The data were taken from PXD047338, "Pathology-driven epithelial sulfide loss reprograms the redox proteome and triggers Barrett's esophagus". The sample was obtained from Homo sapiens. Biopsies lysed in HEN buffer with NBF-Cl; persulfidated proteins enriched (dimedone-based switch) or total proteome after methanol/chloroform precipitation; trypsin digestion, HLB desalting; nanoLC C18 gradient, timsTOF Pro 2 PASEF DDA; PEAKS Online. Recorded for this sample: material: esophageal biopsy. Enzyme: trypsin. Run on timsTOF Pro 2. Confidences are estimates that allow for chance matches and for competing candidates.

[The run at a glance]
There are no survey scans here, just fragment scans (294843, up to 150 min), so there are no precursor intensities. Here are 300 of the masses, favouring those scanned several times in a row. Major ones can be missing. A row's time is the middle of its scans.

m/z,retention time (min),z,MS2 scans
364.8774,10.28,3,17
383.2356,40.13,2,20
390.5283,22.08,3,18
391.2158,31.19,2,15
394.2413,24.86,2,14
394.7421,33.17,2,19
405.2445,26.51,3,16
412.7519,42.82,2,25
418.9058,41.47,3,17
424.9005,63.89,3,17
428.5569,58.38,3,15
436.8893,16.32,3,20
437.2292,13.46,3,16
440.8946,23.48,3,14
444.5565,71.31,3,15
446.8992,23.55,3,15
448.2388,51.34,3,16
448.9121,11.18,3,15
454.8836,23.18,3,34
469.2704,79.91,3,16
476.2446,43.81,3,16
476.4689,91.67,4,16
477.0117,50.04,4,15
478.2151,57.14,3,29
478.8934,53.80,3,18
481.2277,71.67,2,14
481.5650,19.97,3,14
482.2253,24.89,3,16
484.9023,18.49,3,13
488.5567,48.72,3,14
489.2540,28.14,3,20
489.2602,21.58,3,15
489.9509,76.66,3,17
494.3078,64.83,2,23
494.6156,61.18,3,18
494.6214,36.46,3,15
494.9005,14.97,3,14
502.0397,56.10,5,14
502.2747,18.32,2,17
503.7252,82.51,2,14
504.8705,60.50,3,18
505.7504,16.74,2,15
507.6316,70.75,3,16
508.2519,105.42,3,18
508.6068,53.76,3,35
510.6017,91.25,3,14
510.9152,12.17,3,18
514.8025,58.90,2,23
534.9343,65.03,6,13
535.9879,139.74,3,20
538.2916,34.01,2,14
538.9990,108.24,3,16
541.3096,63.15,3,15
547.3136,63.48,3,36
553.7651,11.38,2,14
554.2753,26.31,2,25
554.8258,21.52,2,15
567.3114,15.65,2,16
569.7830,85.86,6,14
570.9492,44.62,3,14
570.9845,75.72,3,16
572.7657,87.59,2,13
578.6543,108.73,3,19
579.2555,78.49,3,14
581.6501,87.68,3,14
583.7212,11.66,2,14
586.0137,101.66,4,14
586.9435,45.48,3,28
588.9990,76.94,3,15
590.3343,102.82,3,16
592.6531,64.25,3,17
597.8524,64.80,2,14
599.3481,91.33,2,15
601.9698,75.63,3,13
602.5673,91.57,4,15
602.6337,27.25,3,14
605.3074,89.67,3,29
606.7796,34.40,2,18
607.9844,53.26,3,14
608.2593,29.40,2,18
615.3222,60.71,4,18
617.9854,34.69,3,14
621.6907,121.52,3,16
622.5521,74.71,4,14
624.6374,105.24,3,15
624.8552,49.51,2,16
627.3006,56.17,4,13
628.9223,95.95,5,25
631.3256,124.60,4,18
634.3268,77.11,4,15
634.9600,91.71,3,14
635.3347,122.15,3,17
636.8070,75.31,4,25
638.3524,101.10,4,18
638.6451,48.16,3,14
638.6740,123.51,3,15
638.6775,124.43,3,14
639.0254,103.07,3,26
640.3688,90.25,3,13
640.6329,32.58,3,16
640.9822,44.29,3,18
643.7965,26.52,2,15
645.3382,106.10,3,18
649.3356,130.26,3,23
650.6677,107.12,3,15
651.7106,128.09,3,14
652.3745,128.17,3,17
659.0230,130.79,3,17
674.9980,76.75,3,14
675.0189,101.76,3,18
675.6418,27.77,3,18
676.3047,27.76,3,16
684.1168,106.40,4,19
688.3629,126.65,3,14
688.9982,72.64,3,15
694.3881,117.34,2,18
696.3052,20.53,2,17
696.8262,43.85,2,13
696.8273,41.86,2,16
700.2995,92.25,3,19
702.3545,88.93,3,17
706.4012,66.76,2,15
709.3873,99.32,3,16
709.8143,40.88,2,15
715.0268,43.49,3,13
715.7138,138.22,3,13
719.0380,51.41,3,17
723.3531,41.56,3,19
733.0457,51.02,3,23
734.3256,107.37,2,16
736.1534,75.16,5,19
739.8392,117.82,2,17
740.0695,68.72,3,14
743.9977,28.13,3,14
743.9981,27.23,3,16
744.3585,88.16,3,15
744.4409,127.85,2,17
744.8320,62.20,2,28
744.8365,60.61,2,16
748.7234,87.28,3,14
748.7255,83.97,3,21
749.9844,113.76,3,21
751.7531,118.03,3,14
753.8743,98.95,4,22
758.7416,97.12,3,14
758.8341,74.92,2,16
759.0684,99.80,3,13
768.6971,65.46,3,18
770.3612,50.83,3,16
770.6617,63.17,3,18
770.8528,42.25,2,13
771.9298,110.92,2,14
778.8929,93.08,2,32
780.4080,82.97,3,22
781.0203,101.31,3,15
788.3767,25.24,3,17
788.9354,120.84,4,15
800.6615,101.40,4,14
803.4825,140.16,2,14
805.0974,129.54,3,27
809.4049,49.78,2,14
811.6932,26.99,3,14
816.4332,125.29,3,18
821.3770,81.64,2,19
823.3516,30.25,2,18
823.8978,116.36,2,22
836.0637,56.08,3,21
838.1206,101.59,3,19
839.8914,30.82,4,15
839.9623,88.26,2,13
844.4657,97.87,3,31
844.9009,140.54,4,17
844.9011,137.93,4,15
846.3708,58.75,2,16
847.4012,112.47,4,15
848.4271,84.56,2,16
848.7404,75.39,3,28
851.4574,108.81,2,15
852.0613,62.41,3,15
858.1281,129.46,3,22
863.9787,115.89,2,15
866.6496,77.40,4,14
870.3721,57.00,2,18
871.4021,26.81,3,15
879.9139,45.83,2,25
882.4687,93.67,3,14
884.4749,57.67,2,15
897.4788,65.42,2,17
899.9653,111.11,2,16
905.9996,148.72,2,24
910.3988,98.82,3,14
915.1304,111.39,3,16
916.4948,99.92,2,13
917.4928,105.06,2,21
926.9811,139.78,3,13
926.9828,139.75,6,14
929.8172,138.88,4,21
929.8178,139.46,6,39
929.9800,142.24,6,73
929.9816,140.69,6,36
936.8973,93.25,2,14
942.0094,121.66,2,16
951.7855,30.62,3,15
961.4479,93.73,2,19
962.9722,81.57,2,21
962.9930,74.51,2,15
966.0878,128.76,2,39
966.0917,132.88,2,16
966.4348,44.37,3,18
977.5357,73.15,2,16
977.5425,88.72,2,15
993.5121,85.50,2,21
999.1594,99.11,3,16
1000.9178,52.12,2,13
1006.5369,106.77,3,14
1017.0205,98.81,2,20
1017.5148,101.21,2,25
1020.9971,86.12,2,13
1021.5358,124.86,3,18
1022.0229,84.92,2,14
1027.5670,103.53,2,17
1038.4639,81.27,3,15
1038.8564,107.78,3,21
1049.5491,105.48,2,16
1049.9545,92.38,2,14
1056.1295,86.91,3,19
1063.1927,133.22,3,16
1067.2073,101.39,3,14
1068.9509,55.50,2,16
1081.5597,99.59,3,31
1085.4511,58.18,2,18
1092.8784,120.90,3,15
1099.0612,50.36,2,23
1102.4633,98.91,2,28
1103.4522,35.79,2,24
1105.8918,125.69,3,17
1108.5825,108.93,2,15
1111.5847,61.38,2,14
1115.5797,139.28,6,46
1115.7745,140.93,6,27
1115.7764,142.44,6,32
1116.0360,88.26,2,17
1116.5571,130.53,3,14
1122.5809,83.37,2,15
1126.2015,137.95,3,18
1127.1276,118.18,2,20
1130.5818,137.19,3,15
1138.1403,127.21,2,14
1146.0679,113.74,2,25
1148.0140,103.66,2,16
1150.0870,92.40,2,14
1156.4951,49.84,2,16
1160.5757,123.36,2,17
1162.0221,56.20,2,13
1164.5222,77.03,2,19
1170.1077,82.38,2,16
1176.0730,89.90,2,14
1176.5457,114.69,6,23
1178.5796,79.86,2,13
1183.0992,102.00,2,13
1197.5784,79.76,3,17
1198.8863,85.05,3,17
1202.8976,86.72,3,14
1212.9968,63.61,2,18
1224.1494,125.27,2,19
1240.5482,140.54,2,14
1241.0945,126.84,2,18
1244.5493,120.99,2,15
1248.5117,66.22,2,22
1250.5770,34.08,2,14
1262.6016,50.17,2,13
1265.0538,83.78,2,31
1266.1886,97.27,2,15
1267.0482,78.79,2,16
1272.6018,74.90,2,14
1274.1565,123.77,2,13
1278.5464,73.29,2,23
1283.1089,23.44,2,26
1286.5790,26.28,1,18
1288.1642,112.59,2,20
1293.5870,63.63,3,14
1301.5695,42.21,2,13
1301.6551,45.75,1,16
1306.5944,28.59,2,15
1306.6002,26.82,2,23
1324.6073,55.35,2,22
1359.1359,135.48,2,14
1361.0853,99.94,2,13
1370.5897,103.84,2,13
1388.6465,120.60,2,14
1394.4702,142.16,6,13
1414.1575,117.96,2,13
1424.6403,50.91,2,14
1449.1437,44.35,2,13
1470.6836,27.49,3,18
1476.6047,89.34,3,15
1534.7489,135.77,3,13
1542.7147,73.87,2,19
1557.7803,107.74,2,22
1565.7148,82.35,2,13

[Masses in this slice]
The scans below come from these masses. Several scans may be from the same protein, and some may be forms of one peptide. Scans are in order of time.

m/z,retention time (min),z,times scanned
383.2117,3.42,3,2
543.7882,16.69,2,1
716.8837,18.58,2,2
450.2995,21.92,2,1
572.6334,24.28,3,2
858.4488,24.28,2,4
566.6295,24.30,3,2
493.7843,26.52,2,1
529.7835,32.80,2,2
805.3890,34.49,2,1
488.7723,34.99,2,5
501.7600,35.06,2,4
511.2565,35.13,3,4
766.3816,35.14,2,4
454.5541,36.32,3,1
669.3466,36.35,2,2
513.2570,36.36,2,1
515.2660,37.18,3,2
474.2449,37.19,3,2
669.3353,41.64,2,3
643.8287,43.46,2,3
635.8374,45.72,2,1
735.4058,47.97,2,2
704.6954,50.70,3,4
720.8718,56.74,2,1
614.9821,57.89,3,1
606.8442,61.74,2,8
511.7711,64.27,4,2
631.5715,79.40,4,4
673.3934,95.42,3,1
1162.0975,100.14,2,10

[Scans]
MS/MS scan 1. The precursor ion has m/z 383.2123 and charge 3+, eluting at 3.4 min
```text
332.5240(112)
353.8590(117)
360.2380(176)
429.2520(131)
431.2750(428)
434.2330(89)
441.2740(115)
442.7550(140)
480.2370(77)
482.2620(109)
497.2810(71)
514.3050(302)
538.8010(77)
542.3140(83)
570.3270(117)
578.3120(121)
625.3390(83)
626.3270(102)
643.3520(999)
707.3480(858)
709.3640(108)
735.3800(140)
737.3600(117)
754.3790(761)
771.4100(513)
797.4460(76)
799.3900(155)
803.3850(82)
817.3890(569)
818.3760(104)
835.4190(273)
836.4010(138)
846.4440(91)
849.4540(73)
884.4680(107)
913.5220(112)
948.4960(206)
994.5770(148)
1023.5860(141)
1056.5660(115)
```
Labelled peaks: y3 +GKR 360.2380, y4 +A 431.2750, y5 +M[+15.9949] 578.3120, y6 +E 707.3480, y7 +Q 835.4190, y8 +L 948.4960, y9(2+) +K 538.8010, b5 570.3270, y6-CH4SO 643.3520, y7-CH4SO 771.4100
Top candidate: AKLQEM[+15.9949]AGKR (confident, 99%)

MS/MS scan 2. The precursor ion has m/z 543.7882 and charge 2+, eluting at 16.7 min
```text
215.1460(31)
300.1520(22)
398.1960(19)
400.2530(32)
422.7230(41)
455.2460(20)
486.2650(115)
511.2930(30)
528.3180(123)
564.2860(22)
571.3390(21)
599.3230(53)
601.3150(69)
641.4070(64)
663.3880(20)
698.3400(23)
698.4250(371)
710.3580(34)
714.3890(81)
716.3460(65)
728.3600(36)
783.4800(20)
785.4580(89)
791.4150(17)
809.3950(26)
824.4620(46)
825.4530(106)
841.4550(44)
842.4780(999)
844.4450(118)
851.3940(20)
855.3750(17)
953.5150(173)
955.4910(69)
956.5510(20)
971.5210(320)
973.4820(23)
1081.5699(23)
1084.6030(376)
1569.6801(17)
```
Labelled peaks: y5 601.3150, y6 +D 716.3460, y7 +K 844.4450, y7(2+) 422.7230, y8 +E 973.4820, b4 486.2650, b6 +PD 698.3400, y8-H2O 955.4910
Top candidate: LEKDPDLEK (probable, 90%)
Apparently also in the isolation window: LEGSGLQRPK (2+), giving y5 641.4070, y7 785.4580, b8 841.4550, y9 971.5210

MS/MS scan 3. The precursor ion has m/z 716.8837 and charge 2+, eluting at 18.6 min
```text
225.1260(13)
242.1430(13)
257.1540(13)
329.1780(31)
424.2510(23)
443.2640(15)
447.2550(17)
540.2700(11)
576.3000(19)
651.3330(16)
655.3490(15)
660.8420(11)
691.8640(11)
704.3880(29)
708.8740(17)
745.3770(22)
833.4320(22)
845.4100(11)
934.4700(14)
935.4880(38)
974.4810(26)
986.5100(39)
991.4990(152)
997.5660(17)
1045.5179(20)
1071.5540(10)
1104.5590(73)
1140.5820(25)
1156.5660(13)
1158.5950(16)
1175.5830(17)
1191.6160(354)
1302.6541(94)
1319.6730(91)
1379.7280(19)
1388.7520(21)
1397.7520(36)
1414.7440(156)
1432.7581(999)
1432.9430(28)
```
Labelled peaks: y4 447.2550, y5 +E 576.3000, y6 +K 704.3880, y7 +E 833.4320, y9 +GT 991.4990, y11 +SL 1191.6160, y12 +Q 1319.6730, b3 +LQS 329.1780, b9 986.5100, b11 +TA 1158.5950, y9-NH3 974.4810, y12-NH3 1302.6541, y12-H2O(2+) 651.3330, b4-H2O 424.2510, b11-H2O 1140.5820, precursor 1432.7581
Top candidate: LQSLGTEKETAQK (confident, 99%)

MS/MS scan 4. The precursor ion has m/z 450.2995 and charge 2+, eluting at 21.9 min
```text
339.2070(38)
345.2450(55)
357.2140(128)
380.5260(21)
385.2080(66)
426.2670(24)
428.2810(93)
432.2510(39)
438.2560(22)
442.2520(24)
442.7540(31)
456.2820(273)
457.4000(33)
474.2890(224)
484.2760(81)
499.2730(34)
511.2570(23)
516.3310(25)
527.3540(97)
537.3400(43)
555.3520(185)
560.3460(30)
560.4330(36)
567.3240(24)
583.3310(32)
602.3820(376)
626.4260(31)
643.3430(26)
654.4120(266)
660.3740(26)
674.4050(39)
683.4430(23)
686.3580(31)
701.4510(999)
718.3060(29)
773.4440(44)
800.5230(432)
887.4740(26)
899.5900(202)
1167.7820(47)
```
Labelled peaks: y3 +VVK 345.2450, y4 +E 474.2890, y5 +K 602.3820, y6 +V 701.4510, y7 +V 800.5230, b5 555.3520, b6 +V 654.4120, y4-H2O 456.2820, y6-H2O 683.4430, b5-H2O 537.3400, a5 527.3540, precursor 899.5900
Top candidate: VVVKEVVK (confident, 99%)

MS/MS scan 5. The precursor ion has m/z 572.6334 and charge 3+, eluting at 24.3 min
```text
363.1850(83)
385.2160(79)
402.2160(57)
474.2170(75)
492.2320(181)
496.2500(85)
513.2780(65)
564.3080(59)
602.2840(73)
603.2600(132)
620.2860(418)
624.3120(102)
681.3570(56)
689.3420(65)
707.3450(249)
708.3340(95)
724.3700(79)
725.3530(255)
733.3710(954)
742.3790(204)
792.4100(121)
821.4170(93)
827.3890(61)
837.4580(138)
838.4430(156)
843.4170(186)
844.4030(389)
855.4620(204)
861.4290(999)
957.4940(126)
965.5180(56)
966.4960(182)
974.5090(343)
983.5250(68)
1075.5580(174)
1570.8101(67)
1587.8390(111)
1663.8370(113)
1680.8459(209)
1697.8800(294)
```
Labelled peaks: y3 +ESK 363.1850, y4 +E 492.2320, y5 +Q 620.2860, y6 +L 733.3710, y7 +Q 861.4290, y8 +L 974.5090, y9 +T 1075.5580, y13 1587.8390, b3 +QKQ 385.2160, b4 +Q 513.2780, b6 +QT 742.3790, b7 +L 855.4620, b8 +Q 983.5250, y4-H2O 474.2170, y5-H2O 602.2840, y5-NH3 603.2600, y7-H2O 843.4170, y7-NH3 844.4030, y8-NH3 957.4940, y13-NH3 1570.8101, b4-NH3 496.2500, b5-NH3 624.3120, b6-H2O 724.3700, b6-NH3 725.3530, b7-H2O 837.4580, b7-NH3 838.4430, b8-H2O 965.5180, b8-NH3 966.4960
Top candidate: QKQQQTLQLQEESK (confident, 99%)

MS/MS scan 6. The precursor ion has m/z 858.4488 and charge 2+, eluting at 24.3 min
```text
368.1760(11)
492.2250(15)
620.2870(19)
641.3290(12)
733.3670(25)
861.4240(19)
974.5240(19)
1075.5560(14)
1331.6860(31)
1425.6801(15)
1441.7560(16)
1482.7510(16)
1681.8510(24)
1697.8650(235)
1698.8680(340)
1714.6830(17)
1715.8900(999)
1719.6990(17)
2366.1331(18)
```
The same neutral mass as scan 5, at another charge and at about the same time. Shared peaks include that scan's y4, y5, y6, y7, y8 and y9.
Labelled peaks: y4 492.2250, y5 +Q 620.2870, y6 +L 733.3670, y7 +Q 861.4240, y8 +L 974.5240, y9 +T 1075.5560, y11 +QQ 1331.6860, b5 641.3290, b12 1482.7510, precursor 1715.8900
Top candidate: QKQQQTLQLQEESK (probable, 90%)

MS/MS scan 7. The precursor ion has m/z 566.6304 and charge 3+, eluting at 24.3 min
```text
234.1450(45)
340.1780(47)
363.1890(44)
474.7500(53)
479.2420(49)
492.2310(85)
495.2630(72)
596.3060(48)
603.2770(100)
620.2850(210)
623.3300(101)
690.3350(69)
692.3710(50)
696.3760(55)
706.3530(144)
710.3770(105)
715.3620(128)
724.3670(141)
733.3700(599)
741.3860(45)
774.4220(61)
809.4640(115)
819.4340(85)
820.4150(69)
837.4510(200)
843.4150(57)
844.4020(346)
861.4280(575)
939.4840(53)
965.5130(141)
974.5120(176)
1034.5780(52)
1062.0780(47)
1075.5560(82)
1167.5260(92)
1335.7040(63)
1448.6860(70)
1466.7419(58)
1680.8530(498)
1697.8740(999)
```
Labelled peaks: y2 +SK 234.1450, y3 +E 363.1890, y4 +E 492.2310, y5 +Q 620.2850, y6 +L 733.3700, y7 +Q 861.4280, y8 +L 974.5120, b6 724.3670, b7 +L 837.4510, b8 +Q 965.5130, b11 +LQE 1335.7040, y6-H2O 715.3620, y7-H2O 843.4150, y7-NH3 844.4020, y8-NH3(2+) 479.2420, b4-H2O 495.2630, b5-H2O 623.3300, b6-H2O 706.3530, b7-H2O 819.4340, b7-NH3 820.4150, b8-NH3(2+) 474.7500, a6 696.3760, a7 809.4640, precursor 1697.8740
Top candidate: QKQQQT[-18.0106]LQLQEESK (unlikely, 30%) / something unlisted (likely, 70%)

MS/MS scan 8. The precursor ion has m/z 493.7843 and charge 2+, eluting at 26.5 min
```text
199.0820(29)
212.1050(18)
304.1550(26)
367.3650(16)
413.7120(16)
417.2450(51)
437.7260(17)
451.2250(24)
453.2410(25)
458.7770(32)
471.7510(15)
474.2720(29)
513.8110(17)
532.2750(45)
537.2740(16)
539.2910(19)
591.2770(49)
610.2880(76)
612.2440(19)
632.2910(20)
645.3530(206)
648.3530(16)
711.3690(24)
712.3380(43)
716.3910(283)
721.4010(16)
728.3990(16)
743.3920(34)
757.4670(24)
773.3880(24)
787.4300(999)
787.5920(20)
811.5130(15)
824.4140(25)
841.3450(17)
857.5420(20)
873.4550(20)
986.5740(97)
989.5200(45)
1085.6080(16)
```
Labelled peaks: y3 +LER 417.2450, y4 +D 532.2750, y5 +L 645.3530, y6 +A 716.3910, y7 +A 787.4300
Top candidate: AKAALDLER (confident, 99%)

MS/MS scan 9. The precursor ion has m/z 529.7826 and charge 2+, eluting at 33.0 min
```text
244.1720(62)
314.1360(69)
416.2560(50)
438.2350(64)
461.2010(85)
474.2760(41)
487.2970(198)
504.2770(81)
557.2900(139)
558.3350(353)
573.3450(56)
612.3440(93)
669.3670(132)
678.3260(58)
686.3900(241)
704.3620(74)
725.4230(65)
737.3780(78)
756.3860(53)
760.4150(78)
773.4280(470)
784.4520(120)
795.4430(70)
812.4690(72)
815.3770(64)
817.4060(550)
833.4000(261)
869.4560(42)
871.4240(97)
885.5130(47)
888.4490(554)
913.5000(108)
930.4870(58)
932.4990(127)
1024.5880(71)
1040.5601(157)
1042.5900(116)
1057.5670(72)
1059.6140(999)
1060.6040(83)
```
Labelled peaks: y3 +QLR 416.2560, y4 +A 487.2970, y5 +A 558.3350, y6 +Q 686.3900, y7 +S 773.4280, y8 +D 888.4490, y6-NH3 669.3670, y7-NH3 756.3860, y8-NH3 871.4240
Top candidate: GLDSQAAQLR (confident, 99%)

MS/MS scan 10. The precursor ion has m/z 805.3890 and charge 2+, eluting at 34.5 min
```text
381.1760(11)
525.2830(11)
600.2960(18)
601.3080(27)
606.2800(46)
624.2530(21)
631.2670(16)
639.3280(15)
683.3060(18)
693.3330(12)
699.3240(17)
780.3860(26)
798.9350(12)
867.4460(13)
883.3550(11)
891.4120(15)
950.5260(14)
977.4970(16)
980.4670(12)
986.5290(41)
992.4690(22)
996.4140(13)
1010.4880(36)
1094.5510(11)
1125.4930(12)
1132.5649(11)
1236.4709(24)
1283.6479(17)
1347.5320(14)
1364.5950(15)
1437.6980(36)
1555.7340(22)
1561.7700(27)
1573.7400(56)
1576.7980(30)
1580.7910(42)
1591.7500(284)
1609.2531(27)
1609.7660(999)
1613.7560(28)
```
Labelled peaks: y5 606.2800, y9 986.5290, y10 +D[+23.9581] 1125.4930, b5 624.2530, b8 +PGL 891.4120, b10 +LQ 1132.5649, y12-H2O 1364.5950, y12-NH3(2+) 683.3060, precursor 1609.7660
Top candidate: KVEQDPGLLQESSR plus an aluminium ion in place of three protons (+23.958 Da), site not determined (possible, 40%) / something unlisted (possible, 60%)

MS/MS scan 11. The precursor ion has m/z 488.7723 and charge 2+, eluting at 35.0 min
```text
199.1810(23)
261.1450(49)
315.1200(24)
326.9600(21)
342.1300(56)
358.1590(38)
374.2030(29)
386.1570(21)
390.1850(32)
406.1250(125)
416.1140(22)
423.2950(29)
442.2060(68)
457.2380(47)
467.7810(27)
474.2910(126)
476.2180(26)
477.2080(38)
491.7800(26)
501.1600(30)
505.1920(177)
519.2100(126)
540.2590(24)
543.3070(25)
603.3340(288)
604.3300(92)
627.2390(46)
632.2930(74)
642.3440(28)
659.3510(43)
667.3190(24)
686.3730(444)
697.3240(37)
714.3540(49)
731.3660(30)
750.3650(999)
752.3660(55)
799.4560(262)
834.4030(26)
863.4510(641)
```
Labelled peaks: y4 474.2910, y5 +E 603.3340, y6 +M[+15.9949] 750.3650, y7 +I 863.4510, b5 632.2930, b6 +V 731.3660, y6-CH4SO 686.3730, y7-CH4SO 799.4560, a2 199.1810, internal EEV 358.1590, internal M[+15.9949]EE 406.1250, internal M[+15.9949]EEV 505.1920, internal IM[+15.9949]EE 519.2100
Top candidate: IIM[+15.9949]EEVVK (confident, 99%)

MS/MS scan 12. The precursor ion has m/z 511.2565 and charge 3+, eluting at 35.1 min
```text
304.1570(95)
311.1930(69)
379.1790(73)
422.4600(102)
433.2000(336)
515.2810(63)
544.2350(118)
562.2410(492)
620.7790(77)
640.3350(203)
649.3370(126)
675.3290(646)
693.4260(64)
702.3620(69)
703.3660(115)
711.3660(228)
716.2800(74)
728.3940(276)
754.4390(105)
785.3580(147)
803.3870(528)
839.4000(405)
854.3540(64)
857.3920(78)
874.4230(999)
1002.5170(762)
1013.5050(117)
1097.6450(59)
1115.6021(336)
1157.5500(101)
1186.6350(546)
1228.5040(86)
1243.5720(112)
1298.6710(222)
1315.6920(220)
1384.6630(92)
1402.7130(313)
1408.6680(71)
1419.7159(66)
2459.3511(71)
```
Labelled peaks: y2 +ER 304.1570, y3 +E 433.2000, y4 +E 562.2410, y5 +L 675.3290, y6 +Q 803.3870, y7 +A 874.4230, y8 +K 1002.5170, y9 +L 1115.6021, y10 +A 1186.6350, y12 +SE 1402.7130, y4-H2O 544.2350, y7-NH3 857.3920, y11-H2O(2+) 649.3370, b7-H2O 711.3660
Top candidate: ESEALKAQLEEER (confident, 99%)

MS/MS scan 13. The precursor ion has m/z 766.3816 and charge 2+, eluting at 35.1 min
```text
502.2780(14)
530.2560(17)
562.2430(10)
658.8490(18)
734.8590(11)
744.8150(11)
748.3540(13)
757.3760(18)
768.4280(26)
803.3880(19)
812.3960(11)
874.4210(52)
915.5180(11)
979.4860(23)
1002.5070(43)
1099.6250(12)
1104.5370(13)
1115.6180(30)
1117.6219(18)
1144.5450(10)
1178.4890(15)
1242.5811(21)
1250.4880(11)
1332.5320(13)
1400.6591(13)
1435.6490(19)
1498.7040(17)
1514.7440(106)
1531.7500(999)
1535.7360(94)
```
The same neutral mass as scan 12, at another charge and at about the same time. Shared peaks include scan 12's y4, y6, y7, y8 and y9.
Labelled peaks: y4 562.2430, y6 +QL 803.3880, y7 +A 874.4210, y8 +K 1002.5070, y9 +L 1115.6180, b5 530.2560, precursor-H2O(2+) 757.3760, precursor 1531.7500
Top candidate: ESEALKAQLEEER (probable, 90%)

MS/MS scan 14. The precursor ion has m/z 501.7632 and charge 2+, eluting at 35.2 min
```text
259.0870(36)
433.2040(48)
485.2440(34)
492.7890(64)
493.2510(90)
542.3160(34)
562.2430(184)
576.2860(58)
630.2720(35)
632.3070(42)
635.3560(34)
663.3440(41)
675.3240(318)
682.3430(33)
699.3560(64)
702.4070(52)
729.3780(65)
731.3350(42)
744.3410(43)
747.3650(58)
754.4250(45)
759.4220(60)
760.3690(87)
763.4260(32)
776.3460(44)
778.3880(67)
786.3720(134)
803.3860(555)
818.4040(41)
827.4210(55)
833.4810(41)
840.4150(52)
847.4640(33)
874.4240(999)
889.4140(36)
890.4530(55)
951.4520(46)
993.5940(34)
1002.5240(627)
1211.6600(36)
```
Against scan 12, this peptide measures about 529.24 Da lighter. Recurring here: that scan's y3, y4, y5, y6 and y7.
Labelled peaks: y3 +EER 433.2040, y4 +E 562.2430, y5 +L 675.3240, y6 +Q 803.3860, y7 +A 874.4240, b6 699.3560, y6-NH3 786.3720, b6-NH3 682.3430, precursor-NH3(2+) 493.2510
Top candidate: KAQLEEER (confident, 99%)

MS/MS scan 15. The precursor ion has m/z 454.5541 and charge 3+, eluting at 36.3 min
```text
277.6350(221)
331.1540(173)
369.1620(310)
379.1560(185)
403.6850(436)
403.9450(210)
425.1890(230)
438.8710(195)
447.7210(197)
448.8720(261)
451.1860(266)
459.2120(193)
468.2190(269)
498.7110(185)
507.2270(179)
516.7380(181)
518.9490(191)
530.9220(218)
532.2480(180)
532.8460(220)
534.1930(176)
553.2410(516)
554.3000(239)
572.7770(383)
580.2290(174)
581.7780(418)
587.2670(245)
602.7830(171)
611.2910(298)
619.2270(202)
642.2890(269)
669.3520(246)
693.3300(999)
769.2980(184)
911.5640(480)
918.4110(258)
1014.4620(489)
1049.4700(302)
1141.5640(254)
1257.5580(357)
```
Labelled peaks: y6 669.3520, y8(2+) +E[+23.9581]L 468.2190, y9 +N 1049.4700, y10(2+) +L 581.7780, b5 580.2290, y5-NH3 553.2410, y8-NH3 918.4110, y8-H2O(2+) 459.2120, y10-H2O(2+) 572.7770, precursor-NH3(3+) 448.8720
Top candidate: AQLNELVNSHGR + an aluminium ion in place of three protons (+23.958 Da) (site open) (possible, 40%) / something unlisted (possible, 60%)

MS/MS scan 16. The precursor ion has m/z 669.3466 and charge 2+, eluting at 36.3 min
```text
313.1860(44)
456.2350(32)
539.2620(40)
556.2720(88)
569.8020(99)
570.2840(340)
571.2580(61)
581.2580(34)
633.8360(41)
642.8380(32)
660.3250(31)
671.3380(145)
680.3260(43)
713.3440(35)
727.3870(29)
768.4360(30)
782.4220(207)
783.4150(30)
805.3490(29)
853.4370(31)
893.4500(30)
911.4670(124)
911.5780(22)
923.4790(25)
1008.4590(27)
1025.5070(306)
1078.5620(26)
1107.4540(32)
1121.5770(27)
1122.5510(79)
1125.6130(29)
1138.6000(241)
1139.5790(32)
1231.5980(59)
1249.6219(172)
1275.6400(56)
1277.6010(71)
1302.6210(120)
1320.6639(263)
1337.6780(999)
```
Labelled peaks: y4 456.2350, y5 +N 570.2840, y7 +LV 782.4220, y8 +E 911.4670, y9 +N 1025.5070, y10 +L 1138.6000, y10(2+) 569.8020, y11(2+) +Q 633.8360, b3 +AQL 313.1860, b5 +NE 556.2720, b7 +LV 768.4360, y8-H2O 893.4500, y10-NH3 1121.5770, y11-NH3 1249.6219
Top candidate: AQLNELVNSHGR (confident, 99%)

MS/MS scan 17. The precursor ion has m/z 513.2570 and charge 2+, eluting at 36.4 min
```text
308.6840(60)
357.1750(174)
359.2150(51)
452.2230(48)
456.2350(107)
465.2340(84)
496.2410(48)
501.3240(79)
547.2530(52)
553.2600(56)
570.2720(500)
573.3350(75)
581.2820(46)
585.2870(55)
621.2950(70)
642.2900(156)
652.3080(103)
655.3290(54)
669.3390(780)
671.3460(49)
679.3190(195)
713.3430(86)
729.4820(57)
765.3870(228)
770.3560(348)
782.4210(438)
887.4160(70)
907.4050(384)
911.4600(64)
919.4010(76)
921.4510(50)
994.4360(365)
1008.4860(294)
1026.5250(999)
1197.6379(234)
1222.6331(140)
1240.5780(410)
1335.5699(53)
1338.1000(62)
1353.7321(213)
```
Relative to scan 16, this peptide measures about 312.18 Da lighter. Shared peaks include that scan's y5, y7 and y8.
Labelled peaks: y5 570.2720, y6 +V 669.3390, y7 +L 782.4210, y8 +E 911.4600, b3 +NEL 357.1750, y6-NH3 652.3080, b5-NH3 553.2600
Top candidate: NELVNSHGR (confident, 99%)

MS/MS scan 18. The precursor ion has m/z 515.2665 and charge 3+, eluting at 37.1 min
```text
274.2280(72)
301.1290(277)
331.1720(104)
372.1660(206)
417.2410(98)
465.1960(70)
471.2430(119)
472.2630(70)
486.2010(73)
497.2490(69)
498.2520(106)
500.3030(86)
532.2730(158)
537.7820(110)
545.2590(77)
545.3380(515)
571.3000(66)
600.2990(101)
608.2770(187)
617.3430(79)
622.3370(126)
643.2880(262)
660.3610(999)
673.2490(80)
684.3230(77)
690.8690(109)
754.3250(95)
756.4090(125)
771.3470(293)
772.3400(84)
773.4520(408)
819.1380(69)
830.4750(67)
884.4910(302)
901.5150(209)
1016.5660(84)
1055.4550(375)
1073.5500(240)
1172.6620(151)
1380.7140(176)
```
Labelled peaks: y4 545.3380, y5 +D 660.3610, y6 +L 773.4520, y7 +Q 901.5150, y9 +GD 1073.5500, y11(2+) +AV 622.3370, y12 +H 1380.7140, y12(2+) 690.8690, b2 +YH 301.1290, b3 +A 372.1660, b4 +V 471.2430, b6 +GD 643.2880, b7 +Q 771.3470, y7-NH3 884.4910, b7-NH3 754.3250
Top candidate: YHAVGDQLDLREK (confident, 99%)

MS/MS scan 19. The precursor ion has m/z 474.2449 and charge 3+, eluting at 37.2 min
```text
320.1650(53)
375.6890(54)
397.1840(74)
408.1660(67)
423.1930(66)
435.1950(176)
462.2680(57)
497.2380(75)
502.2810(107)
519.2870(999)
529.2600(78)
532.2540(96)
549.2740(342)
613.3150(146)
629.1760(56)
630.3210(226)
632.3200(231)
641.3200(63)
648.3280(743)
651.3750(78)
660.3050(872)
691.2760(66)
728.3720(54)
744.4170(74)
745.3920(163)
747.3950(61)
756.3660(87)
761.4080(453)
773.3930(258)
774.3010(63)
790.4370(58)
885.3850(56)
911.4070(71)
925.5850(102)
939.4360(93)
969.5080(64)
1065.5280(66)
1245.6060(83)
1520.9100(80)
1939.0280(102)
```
Labelled peaks: y4 462.2680, y5 +G 519.2870, y6 +E 648.3280, y7 +L 761.4080, b3 +YRD 435.1950, b4 +P 532.2540, b5 +Q 660.3050, b6 +L 773.3930, y6-H2O 630.3210, y9-NH3 969.5080, b6-NH3 756.3660, a6 745.3920
Top candidate: YRDPQLEGSLSR (confident, 99%)

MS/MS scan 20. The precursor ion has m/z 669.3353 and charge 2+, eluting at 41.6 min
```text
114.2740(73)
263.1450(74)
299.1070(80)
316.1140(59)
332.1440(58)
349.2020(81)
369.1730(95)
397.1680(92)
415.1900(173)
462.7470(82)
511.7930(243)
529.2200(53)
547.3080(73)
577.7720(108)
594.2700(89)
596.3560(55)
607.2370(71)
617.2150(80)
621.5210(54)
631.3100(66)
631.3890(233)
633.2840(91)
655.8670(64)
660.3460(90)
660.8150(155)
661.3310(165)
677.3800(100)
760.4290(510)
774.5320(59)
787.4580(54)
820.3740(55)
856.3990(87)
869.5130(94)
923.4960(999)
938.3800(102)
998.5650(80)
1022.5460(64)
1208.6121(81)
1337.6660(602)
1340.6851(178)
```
Labelled peaks: y5 631.3890, y6 +E 760.4290, y7 +Y 923.4960, y8 +V 1022.5460, y8(2+) 511.7930, y9(2+) +A 547.3080, y10 +D 1208.6121, b3 +EDA 316.1140, b4 +V 415.1900, b7 +YEL 820.3740, b4-H2O 397.1680, precursor-H2O(2+) 660.3460, precursor-NH3(2+) 660.8150, precursor 1337.6660
Top candidate: EDAVYELQSKR (confident, 99%)

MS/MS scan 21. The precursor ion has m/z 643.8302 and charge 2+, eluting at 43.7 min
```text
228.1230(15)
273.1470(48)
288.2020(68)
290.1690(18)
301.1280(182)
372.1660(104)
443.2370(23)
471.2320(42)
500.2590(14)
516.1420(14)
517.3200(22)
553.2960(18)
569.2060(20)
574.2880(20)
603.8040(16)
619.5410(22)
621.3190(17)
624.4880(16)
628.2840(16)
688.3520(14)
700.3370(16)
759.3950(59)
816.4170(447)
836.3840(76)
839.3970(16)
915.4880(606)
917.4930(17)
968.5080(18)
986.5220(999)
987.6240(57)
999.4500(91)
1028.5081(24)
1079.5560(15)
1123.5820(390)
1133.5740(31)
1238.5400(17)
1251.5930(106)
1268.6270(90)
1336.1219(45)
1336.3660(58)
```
Relative to scan 18, this peptide measures about 257.13 Da lighter. The peaks in common include scan 18's b2, b3 and b4. Shifted by that mass: scan 18's y4 to 288.2020 (y2 here), y9 to 816.4170 (y7 here), y12 to 1123.5820 (y10 here).
Labelled peaks: y2 +LR 288.2020, y6 759.3950, y7 +G 816.4170, y8 +V 915.4880, y9 +A 986.5220, y10 +H 1123.5820, b2 +YH 301.1280, b3 +A 372.1660, b4 +V 471.2320, b9 999.4500, y9-H2O 968.5080, a4 443.2370
Top candidate: YHAVGDQLDLR (confident, 99%)

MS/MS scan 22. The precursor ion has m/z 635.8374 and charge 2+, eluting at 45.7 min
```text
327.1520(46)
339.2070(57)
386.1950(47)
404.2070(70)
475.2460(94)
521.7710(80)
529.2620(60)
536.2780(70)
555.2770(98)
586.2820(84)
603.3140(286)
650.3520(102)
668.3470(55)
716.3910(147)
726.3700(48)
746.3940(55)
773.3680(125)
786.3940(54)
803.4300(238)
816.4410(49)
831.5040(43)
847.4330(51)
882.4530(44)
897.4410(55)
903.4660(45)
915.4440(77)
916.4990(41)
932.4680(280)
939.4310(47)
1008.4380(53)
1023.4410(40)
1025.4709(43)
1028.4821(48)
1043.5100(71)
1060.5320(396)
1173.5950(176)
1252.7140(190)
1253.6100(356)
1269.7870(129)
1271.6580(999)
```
Labelled peaks: y3 +QEK 404.2070, y4 +A 475.2460, y5 +Q 603.3140, y6 +I 716.3910, y7 +S 803.4300, y8 +E 932.4680, y9 +Q 1060.5320, y10 +L 1173.5950, b3 +PLQ 339.2070, b5 +ES 555.2770, y5-NH3 586.2820, y7-NH3 786.3940, y8-NH3 915.4440, y9-NH3 1043.5100, y9-H2O(2+) 521.7710, b6-H2O 650.3520
Top candidate: PLQESIQAQEK (confident, 99%)

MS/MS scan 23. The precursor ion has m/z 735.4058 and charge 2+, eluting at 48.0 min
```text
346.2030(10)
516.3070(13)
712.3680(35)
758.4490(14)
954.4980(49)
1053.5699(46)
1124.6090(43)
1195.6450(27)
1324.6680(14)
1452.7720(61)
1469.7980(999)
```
Labelled peaks: y3 +AQK 346.2030, y5 +VA 516.3070, y7 +LE 758.4490, b7 712.3680, b9 +LE 954.4980, b10 +V 1053.5699, b11 +A 1124.6090, b12 +A 1195.6450, precursor 1469.7980
Top candidate: RAGLQADLEVAAQK (probable, 90%)

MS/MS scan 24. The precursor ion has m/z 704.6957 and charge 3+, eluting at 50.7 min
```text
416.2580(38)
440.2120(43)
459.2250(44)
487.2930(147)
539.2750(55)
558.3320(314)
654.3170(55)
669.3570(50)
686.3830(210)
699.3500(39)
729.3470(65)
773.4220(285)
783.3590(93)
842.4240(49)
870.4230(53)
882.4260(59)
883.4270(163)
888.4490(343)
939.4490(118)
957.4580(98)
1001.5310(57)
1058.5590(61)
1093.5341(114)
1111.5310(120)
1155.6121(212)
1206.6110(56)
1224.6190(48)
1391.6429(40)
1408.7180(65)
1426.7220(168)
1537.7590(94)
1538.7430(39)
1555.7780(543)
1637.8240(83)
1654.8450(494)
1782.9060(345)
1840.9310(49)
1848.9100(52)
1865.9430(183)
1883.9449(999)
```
Against scan 9, this peptide measures about 1053.51 Da heavier. The peaks in common include scan 9's y3, y4, y5, y6, y7 and y8.
Labelled peaks: y3 +QLR 416.2580, y4 +A 487.2930, y5 +A 558.3320, y6 +Q 686.3830, y7 +S 773.4220, y8 +D 888.4490, y9 +L 1001.5310, y10 +G 1058.5590, y11 +P 1155.6121, y13 +RD 1426.7220, y14 +E 1555.7780, y15 +V 1654.8450, y16 +Q 1782.9060, y17 +T 1883.9449, b7 842.4240, b8 +D 957.4580, b10 +PG 1111.5310, b11 +L 1224.6190, y6-NH3 669.3570, y8-H2O 870.4230, y13-H2O 1408.7180, y14-H2O 1537.7590, y14-NH3 1538.7430, y15-NH3 1637.8240, y16-NH3(2+) 883.4270, y17-H2O 1865.9430, b4-H2O 440.2120, b5-H2O 539.2750, b8-H2O 939.4490, b10-H2O 1093.5341, b11-H2O 1206.6110
Top candidate: EVTQVERDPGLDSQAAQLR (confident, 99%)

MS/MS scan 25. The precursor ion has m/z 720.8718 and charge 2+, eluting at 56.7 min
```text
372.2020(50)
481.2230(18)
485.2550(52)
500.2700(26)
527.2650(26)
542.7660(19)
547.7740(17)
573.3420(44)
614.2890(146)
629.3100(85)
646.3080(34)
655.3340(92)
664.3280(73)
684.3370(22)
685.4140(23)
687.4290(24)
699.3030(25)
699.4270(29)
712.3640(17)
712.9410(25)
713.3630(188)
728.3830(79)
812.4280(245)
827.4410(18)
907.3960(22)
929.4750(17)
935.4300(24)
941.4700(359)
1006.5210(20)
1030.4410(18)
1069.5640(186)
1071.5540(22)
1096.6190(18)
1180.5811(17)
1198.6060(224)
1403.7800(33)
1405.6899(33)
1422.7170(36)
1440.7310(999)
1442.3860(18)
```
Labelled peaks: y3 +FYR 485.2550, y4 +E 614.2890, y5 +V 713.3630, y6 +V 812.4280, y7 +E 941.4700, y8 +K 1069.5640, y9 +E 1198.6060, y10(2+) +E 664.3280, b4 500.2700, b5 +E 629.3100, b6 +V 728.3830, b7 +V 827.4410, y9-H2O 1180.5811, precursor-NH3(2+) 712.3640, precursor 1440.7310
Top candidate: LEEKEVVEFYR (confident, 99%)

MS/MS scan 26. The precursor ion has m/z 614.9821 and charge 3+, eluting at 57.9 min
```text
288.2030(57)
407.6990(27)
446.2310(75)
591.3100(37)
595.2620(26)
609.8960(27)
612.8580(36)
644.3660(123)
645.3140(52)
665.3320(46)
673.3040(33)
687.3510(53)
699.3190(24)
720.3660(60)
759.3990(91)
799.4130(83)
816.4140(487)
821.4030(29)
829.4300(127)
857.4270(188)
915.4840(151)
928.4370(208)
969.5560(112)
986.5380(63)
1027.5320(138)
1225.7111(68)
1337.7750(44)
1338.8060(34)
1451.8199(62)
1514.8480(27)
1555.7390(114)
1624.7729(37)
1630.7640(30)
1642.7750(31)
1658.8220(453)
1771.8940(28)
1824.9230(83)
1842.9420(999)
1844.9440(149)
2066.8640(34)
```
Relative to scan 21, this peptide measures about 556.28 Da heavier. The peaks in common include scan 21's y2, y6, y7, y8 and y9. Shifted by that mass: that scan's b4 to 1027.5320 (b9 here), b9 to 1555.7390 (b14 here).
Labelled peaks: y2 +LR 288.2030, y5 +QLD 644.3660, y6 +D 759.3990, y7 +G 816.4140, y8 +V 915.4840, y9 +A 986.5380, y14 1658.8220, y15 +L 1771.8940, y15(3+) 591.3100, b6 720.3660, b7 +H 857.4270, b9 +AV 1027.5320, b14 1555.7390, y14-NH3(2+) 821.4030, a7 829.4300, precursor 1842.9420
Top candidate: ALTDRYHAVGDQLDLR (confident, 99%)

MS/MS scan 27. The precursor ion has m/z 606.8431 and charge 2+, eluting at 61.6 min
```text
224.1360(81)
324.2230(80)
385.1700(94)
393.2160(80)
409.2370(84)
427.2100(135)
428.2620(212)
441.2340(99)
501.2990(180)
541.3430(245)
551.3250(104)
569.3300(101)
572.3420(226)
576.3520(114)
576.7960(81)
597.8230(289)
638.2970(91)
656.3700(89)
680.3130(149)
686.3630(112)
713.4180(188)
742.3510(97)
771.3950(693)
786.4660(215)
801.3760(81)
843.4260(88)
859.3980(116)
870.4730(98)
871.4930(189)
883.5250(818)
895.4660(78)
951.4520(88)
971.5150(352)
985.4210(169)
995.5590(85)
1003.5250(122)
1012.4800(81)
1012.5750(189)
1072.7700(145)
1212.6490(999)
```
Labelled peaks: y5 501.2990, y6 +A 572.3420, y8 +TL 786.4660, y9 +P 883.5250, y10 +E 1012.5750, y10-NH3 995.5590, internal LEPT 441.2340, internal PTLAVS 569.3300
Top candidate: SLEPTLAVSAPK (probable, 90%)

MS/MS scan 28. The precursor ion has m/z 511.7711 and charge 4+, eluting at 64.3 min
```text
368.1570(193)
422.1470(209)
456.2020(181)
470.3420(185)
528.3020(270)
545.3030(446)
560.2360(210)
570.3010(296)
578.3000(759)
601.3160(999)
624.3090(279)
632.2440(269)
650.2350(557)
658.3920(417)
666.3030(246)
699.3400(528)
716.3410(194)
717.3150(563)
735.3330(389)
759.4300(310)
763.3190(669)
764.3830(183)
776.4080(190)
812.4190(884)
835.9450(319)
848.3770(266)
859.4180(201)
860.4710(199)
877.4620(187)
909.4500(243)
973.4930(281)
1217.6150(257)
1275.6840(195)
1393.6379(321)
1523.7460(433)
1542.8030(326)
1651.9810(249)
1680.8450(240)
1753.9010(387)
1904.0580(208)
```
Compared with scan 2, this peptide measures about 957.49 Da heavier. The peaks in common include scan 2's y5, y6 and y8.
Labelled peaks: y5 601.3160, y6 +D 716.3410, y8 +EK 973.4930, y14(2+) 835.9450, y15(2+) +M[+15.9949] 909.4500, y15-CH4SO 1753.9010, y15-CH4SO(2+) 877.4620, b7-H2O 812.4190
Top candidate: IIM[+15.9949]EEVVKLEKDPDLEK (probable, 90%)

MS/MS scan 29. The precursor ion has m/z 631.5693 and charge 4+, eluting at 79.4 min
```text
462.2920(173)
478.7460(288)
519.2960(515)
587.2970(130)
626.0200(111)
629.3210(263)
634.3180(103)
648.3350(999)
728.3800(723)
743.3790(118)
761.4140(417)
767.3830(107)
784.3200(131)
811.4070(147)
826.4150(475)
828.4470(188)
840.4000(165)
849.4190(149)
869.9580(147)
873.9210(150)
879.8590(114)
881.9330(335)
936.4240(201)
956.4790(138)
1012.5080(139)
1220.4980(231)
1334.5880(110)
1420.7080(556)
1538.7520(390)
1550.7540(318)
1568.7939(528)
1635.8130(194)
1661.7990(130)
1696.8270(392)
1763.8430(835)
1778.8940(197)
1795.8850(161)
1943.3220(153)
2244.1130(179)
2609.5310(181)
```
Against scan 25, the neutral mass is about 1082.52 Da heavier. Shared peaks include that scan's b5 and b6. Shifted by that mass: scan 25's y4 to 1696.8270 (y14 here), y5 to 1795.8850 (y15 here).
Labelled peaks: y5 519.2960, y6 +E 648.3350, y7 +L 761.4140, y12 1420.7080, y14 +EF 1696.8270, y15 +V 1795.8850, y17(2+) +EV 1012.5080, b5 629.3210, b6 +V 728.3800, b8 +VE 956.4790, b8(2+) 478.7460, b14(2+) 881.9330, y13-NH3 1550.7540, y14-NH3(2+) 840.4000, y15-NH3 1778.8940, b19-H2O 2244.1130
Top candidate: LEEKEVVEFYRDPQLEGSLSR (probable, 90%)

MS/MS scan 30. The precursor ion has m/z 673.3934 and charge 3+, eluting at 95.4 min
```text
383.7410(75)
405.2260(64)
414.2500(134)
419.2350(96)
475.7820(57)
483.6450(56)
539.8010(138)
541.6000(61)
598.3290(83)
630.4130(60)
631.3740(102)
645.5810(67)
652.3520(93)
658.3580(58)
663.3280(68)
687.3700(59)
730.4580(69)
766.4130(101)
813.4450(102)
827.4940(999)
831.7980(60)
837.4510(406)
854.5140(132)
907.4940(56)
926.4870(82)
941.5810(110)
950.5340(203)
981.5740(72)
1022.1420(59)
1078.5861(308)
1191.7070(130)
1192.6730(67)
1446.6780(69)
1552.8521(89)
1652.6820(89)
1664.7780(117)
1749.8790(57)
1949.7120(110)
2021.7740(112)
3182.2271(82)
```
Labelled peaks: y6 631.3740, y8 +PV 827.4940, y8(2+) 414.2500, b6 598.3290, b8 +PA 766.4130, b9 +A 837.4510, b9(2+) 419.2350, b10 +L 950.5340, b11 +Q 1078.5861, b11(2+) 539.8010
Top candidate: STRPVGPAALQLPVALNSVK (probable, 90%)

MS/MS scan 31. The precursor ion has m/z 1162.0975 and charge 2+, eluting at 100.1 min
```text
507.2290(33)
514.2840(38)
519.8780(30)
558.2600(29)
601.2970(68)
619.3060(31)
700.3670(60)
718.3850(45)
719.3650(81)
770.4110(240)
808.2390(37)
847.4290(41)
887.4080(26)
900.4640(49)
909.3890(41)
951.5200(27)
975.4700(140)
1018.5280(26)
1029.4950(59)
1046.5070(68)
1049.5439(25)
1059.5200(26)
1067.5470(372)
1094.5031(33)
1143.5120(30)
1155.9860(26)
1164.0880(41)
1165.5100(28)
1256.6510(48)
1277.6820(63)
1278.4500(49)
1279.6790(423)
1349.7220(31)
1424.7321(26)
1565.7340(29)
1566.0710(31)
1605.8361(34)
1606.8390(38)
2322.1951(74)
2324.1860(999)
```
Labelled peaks: y7 770.4110, y10 +PAE 1067.5470, y12 +PI 1277.6820, y15 +QEA 1605.8361, b6 619.3060, b7 +V 718.3850, b9 +QE 975.4700, b10 +A 1046.5070, b12 +PI 1256.6510, b14 +PA 1424.7321, y10-H2O 1049.5439, b6-H2O 601.2970, b7-H2O 700.3670, b10-NH3 1029.4950, y15 13C 1606.8390
Top candidate: GFEATLVQEAPIPAEPGALQER (probable, 90%)

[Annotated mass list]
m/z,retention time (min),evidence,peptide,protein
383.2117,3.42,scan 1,AKLQEM[+15.9949]AGKR,EVPL
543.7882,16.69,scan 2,LEKDPDLEK,EVPL
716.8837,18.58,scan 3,LQSLGTEKETAQK,EVPL
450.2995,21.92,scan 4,VVVKEVVK,EVPL
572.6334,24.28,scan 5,QKQQQTLQLQEESK,EVPL
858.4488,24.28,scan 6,QKQQQTLQLQEESK,EVPL
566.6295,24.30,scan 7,QKQQQT[-18.0106]LQLQEESK (only a guess),"EVPL, if the peptide is right"
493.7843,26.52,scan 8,AKAALDLER,EVPL
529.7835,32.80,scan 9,GLDSQAAQLR,EVPL
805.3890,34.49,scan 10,"KVEQDPGLLQESSR, carrying an aluminium ion in place of three protons (+23.958 Da) at an undetermined site (only a guess)","EVPL, if the peptide is right"
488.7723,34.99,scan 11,IIM[+15.9949]EEVVK,EVPL
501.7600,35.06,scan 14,KAQLEEER,EVPL
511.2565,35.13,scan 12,ESEALKAQLEEER,EVPL
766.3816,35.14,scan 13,ESEALKAQLEEER,EVPL
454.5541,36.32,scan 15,AQLNELVNSHGR + an aluminium ion in place of three protons (+23.958 Da) (site open) (only a guess),"EVPL, if the peptide is right"
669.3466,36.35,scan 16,AQLNELVNSHGR,EVPL
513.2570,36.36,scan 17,NELVNSHGR,EVPL
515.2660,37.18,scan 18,YHAVGDQLDLREK,EVPL
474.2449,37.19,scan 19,YRDPQLEGSLSR,EVPL
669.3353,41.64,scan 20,EDAVYELQSKR,EVPL
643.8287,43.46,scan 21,YHAVGDQLDLR,EVPL
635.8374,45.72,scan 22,PLQESIQAQEK,EVPL
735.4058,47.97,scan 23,RAGLQADLEVAAQK,EVPL
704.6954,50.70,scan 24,EVTQVERDPGLDSQAAQLR,EVPL
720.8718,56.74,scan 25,LEEKEVVEFYR,EVPL
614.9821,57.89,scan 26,ALTDRYHAVGDQLDLR,EVPL
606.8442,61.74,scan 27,SLEPTLAVSAPK,EVPL
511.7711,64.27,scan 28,IIM[+15.9949]EEVVKLEKDPDLEK,EVPL
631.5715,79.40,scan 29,LEEKEVVEFYRDPQLEGSLSR,EVPL
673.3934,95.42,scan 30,STRPVGPAALQLPVALNSVK,EVPL
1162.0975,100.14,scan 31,GFEATLVQEAPIPAEPGALQER,EVPL

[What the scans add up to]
- Scans 1, 2, 3, 4, 5, 6, 8, 9, 11, 12, 13, 14, 16, 17, 18, 19, 20, 21, 22, 23, 24, 25, 26, 27, 28, 29, 30 and 31: 26 peptides of Envoplakin (EVPL, Q92817). These scans cover residues 576-588, 595-614, 631-639, 650-671, 726-743, 831-842, 848-858, 913-925, 954-974, 986-999, 1018-1036, 1074-1081, 1215-1224, 1275-1286, 1348-1358, 1460-1476 and 1605-1618 of its 2033 residues. Scans 7, 10 and 15 may belong here too.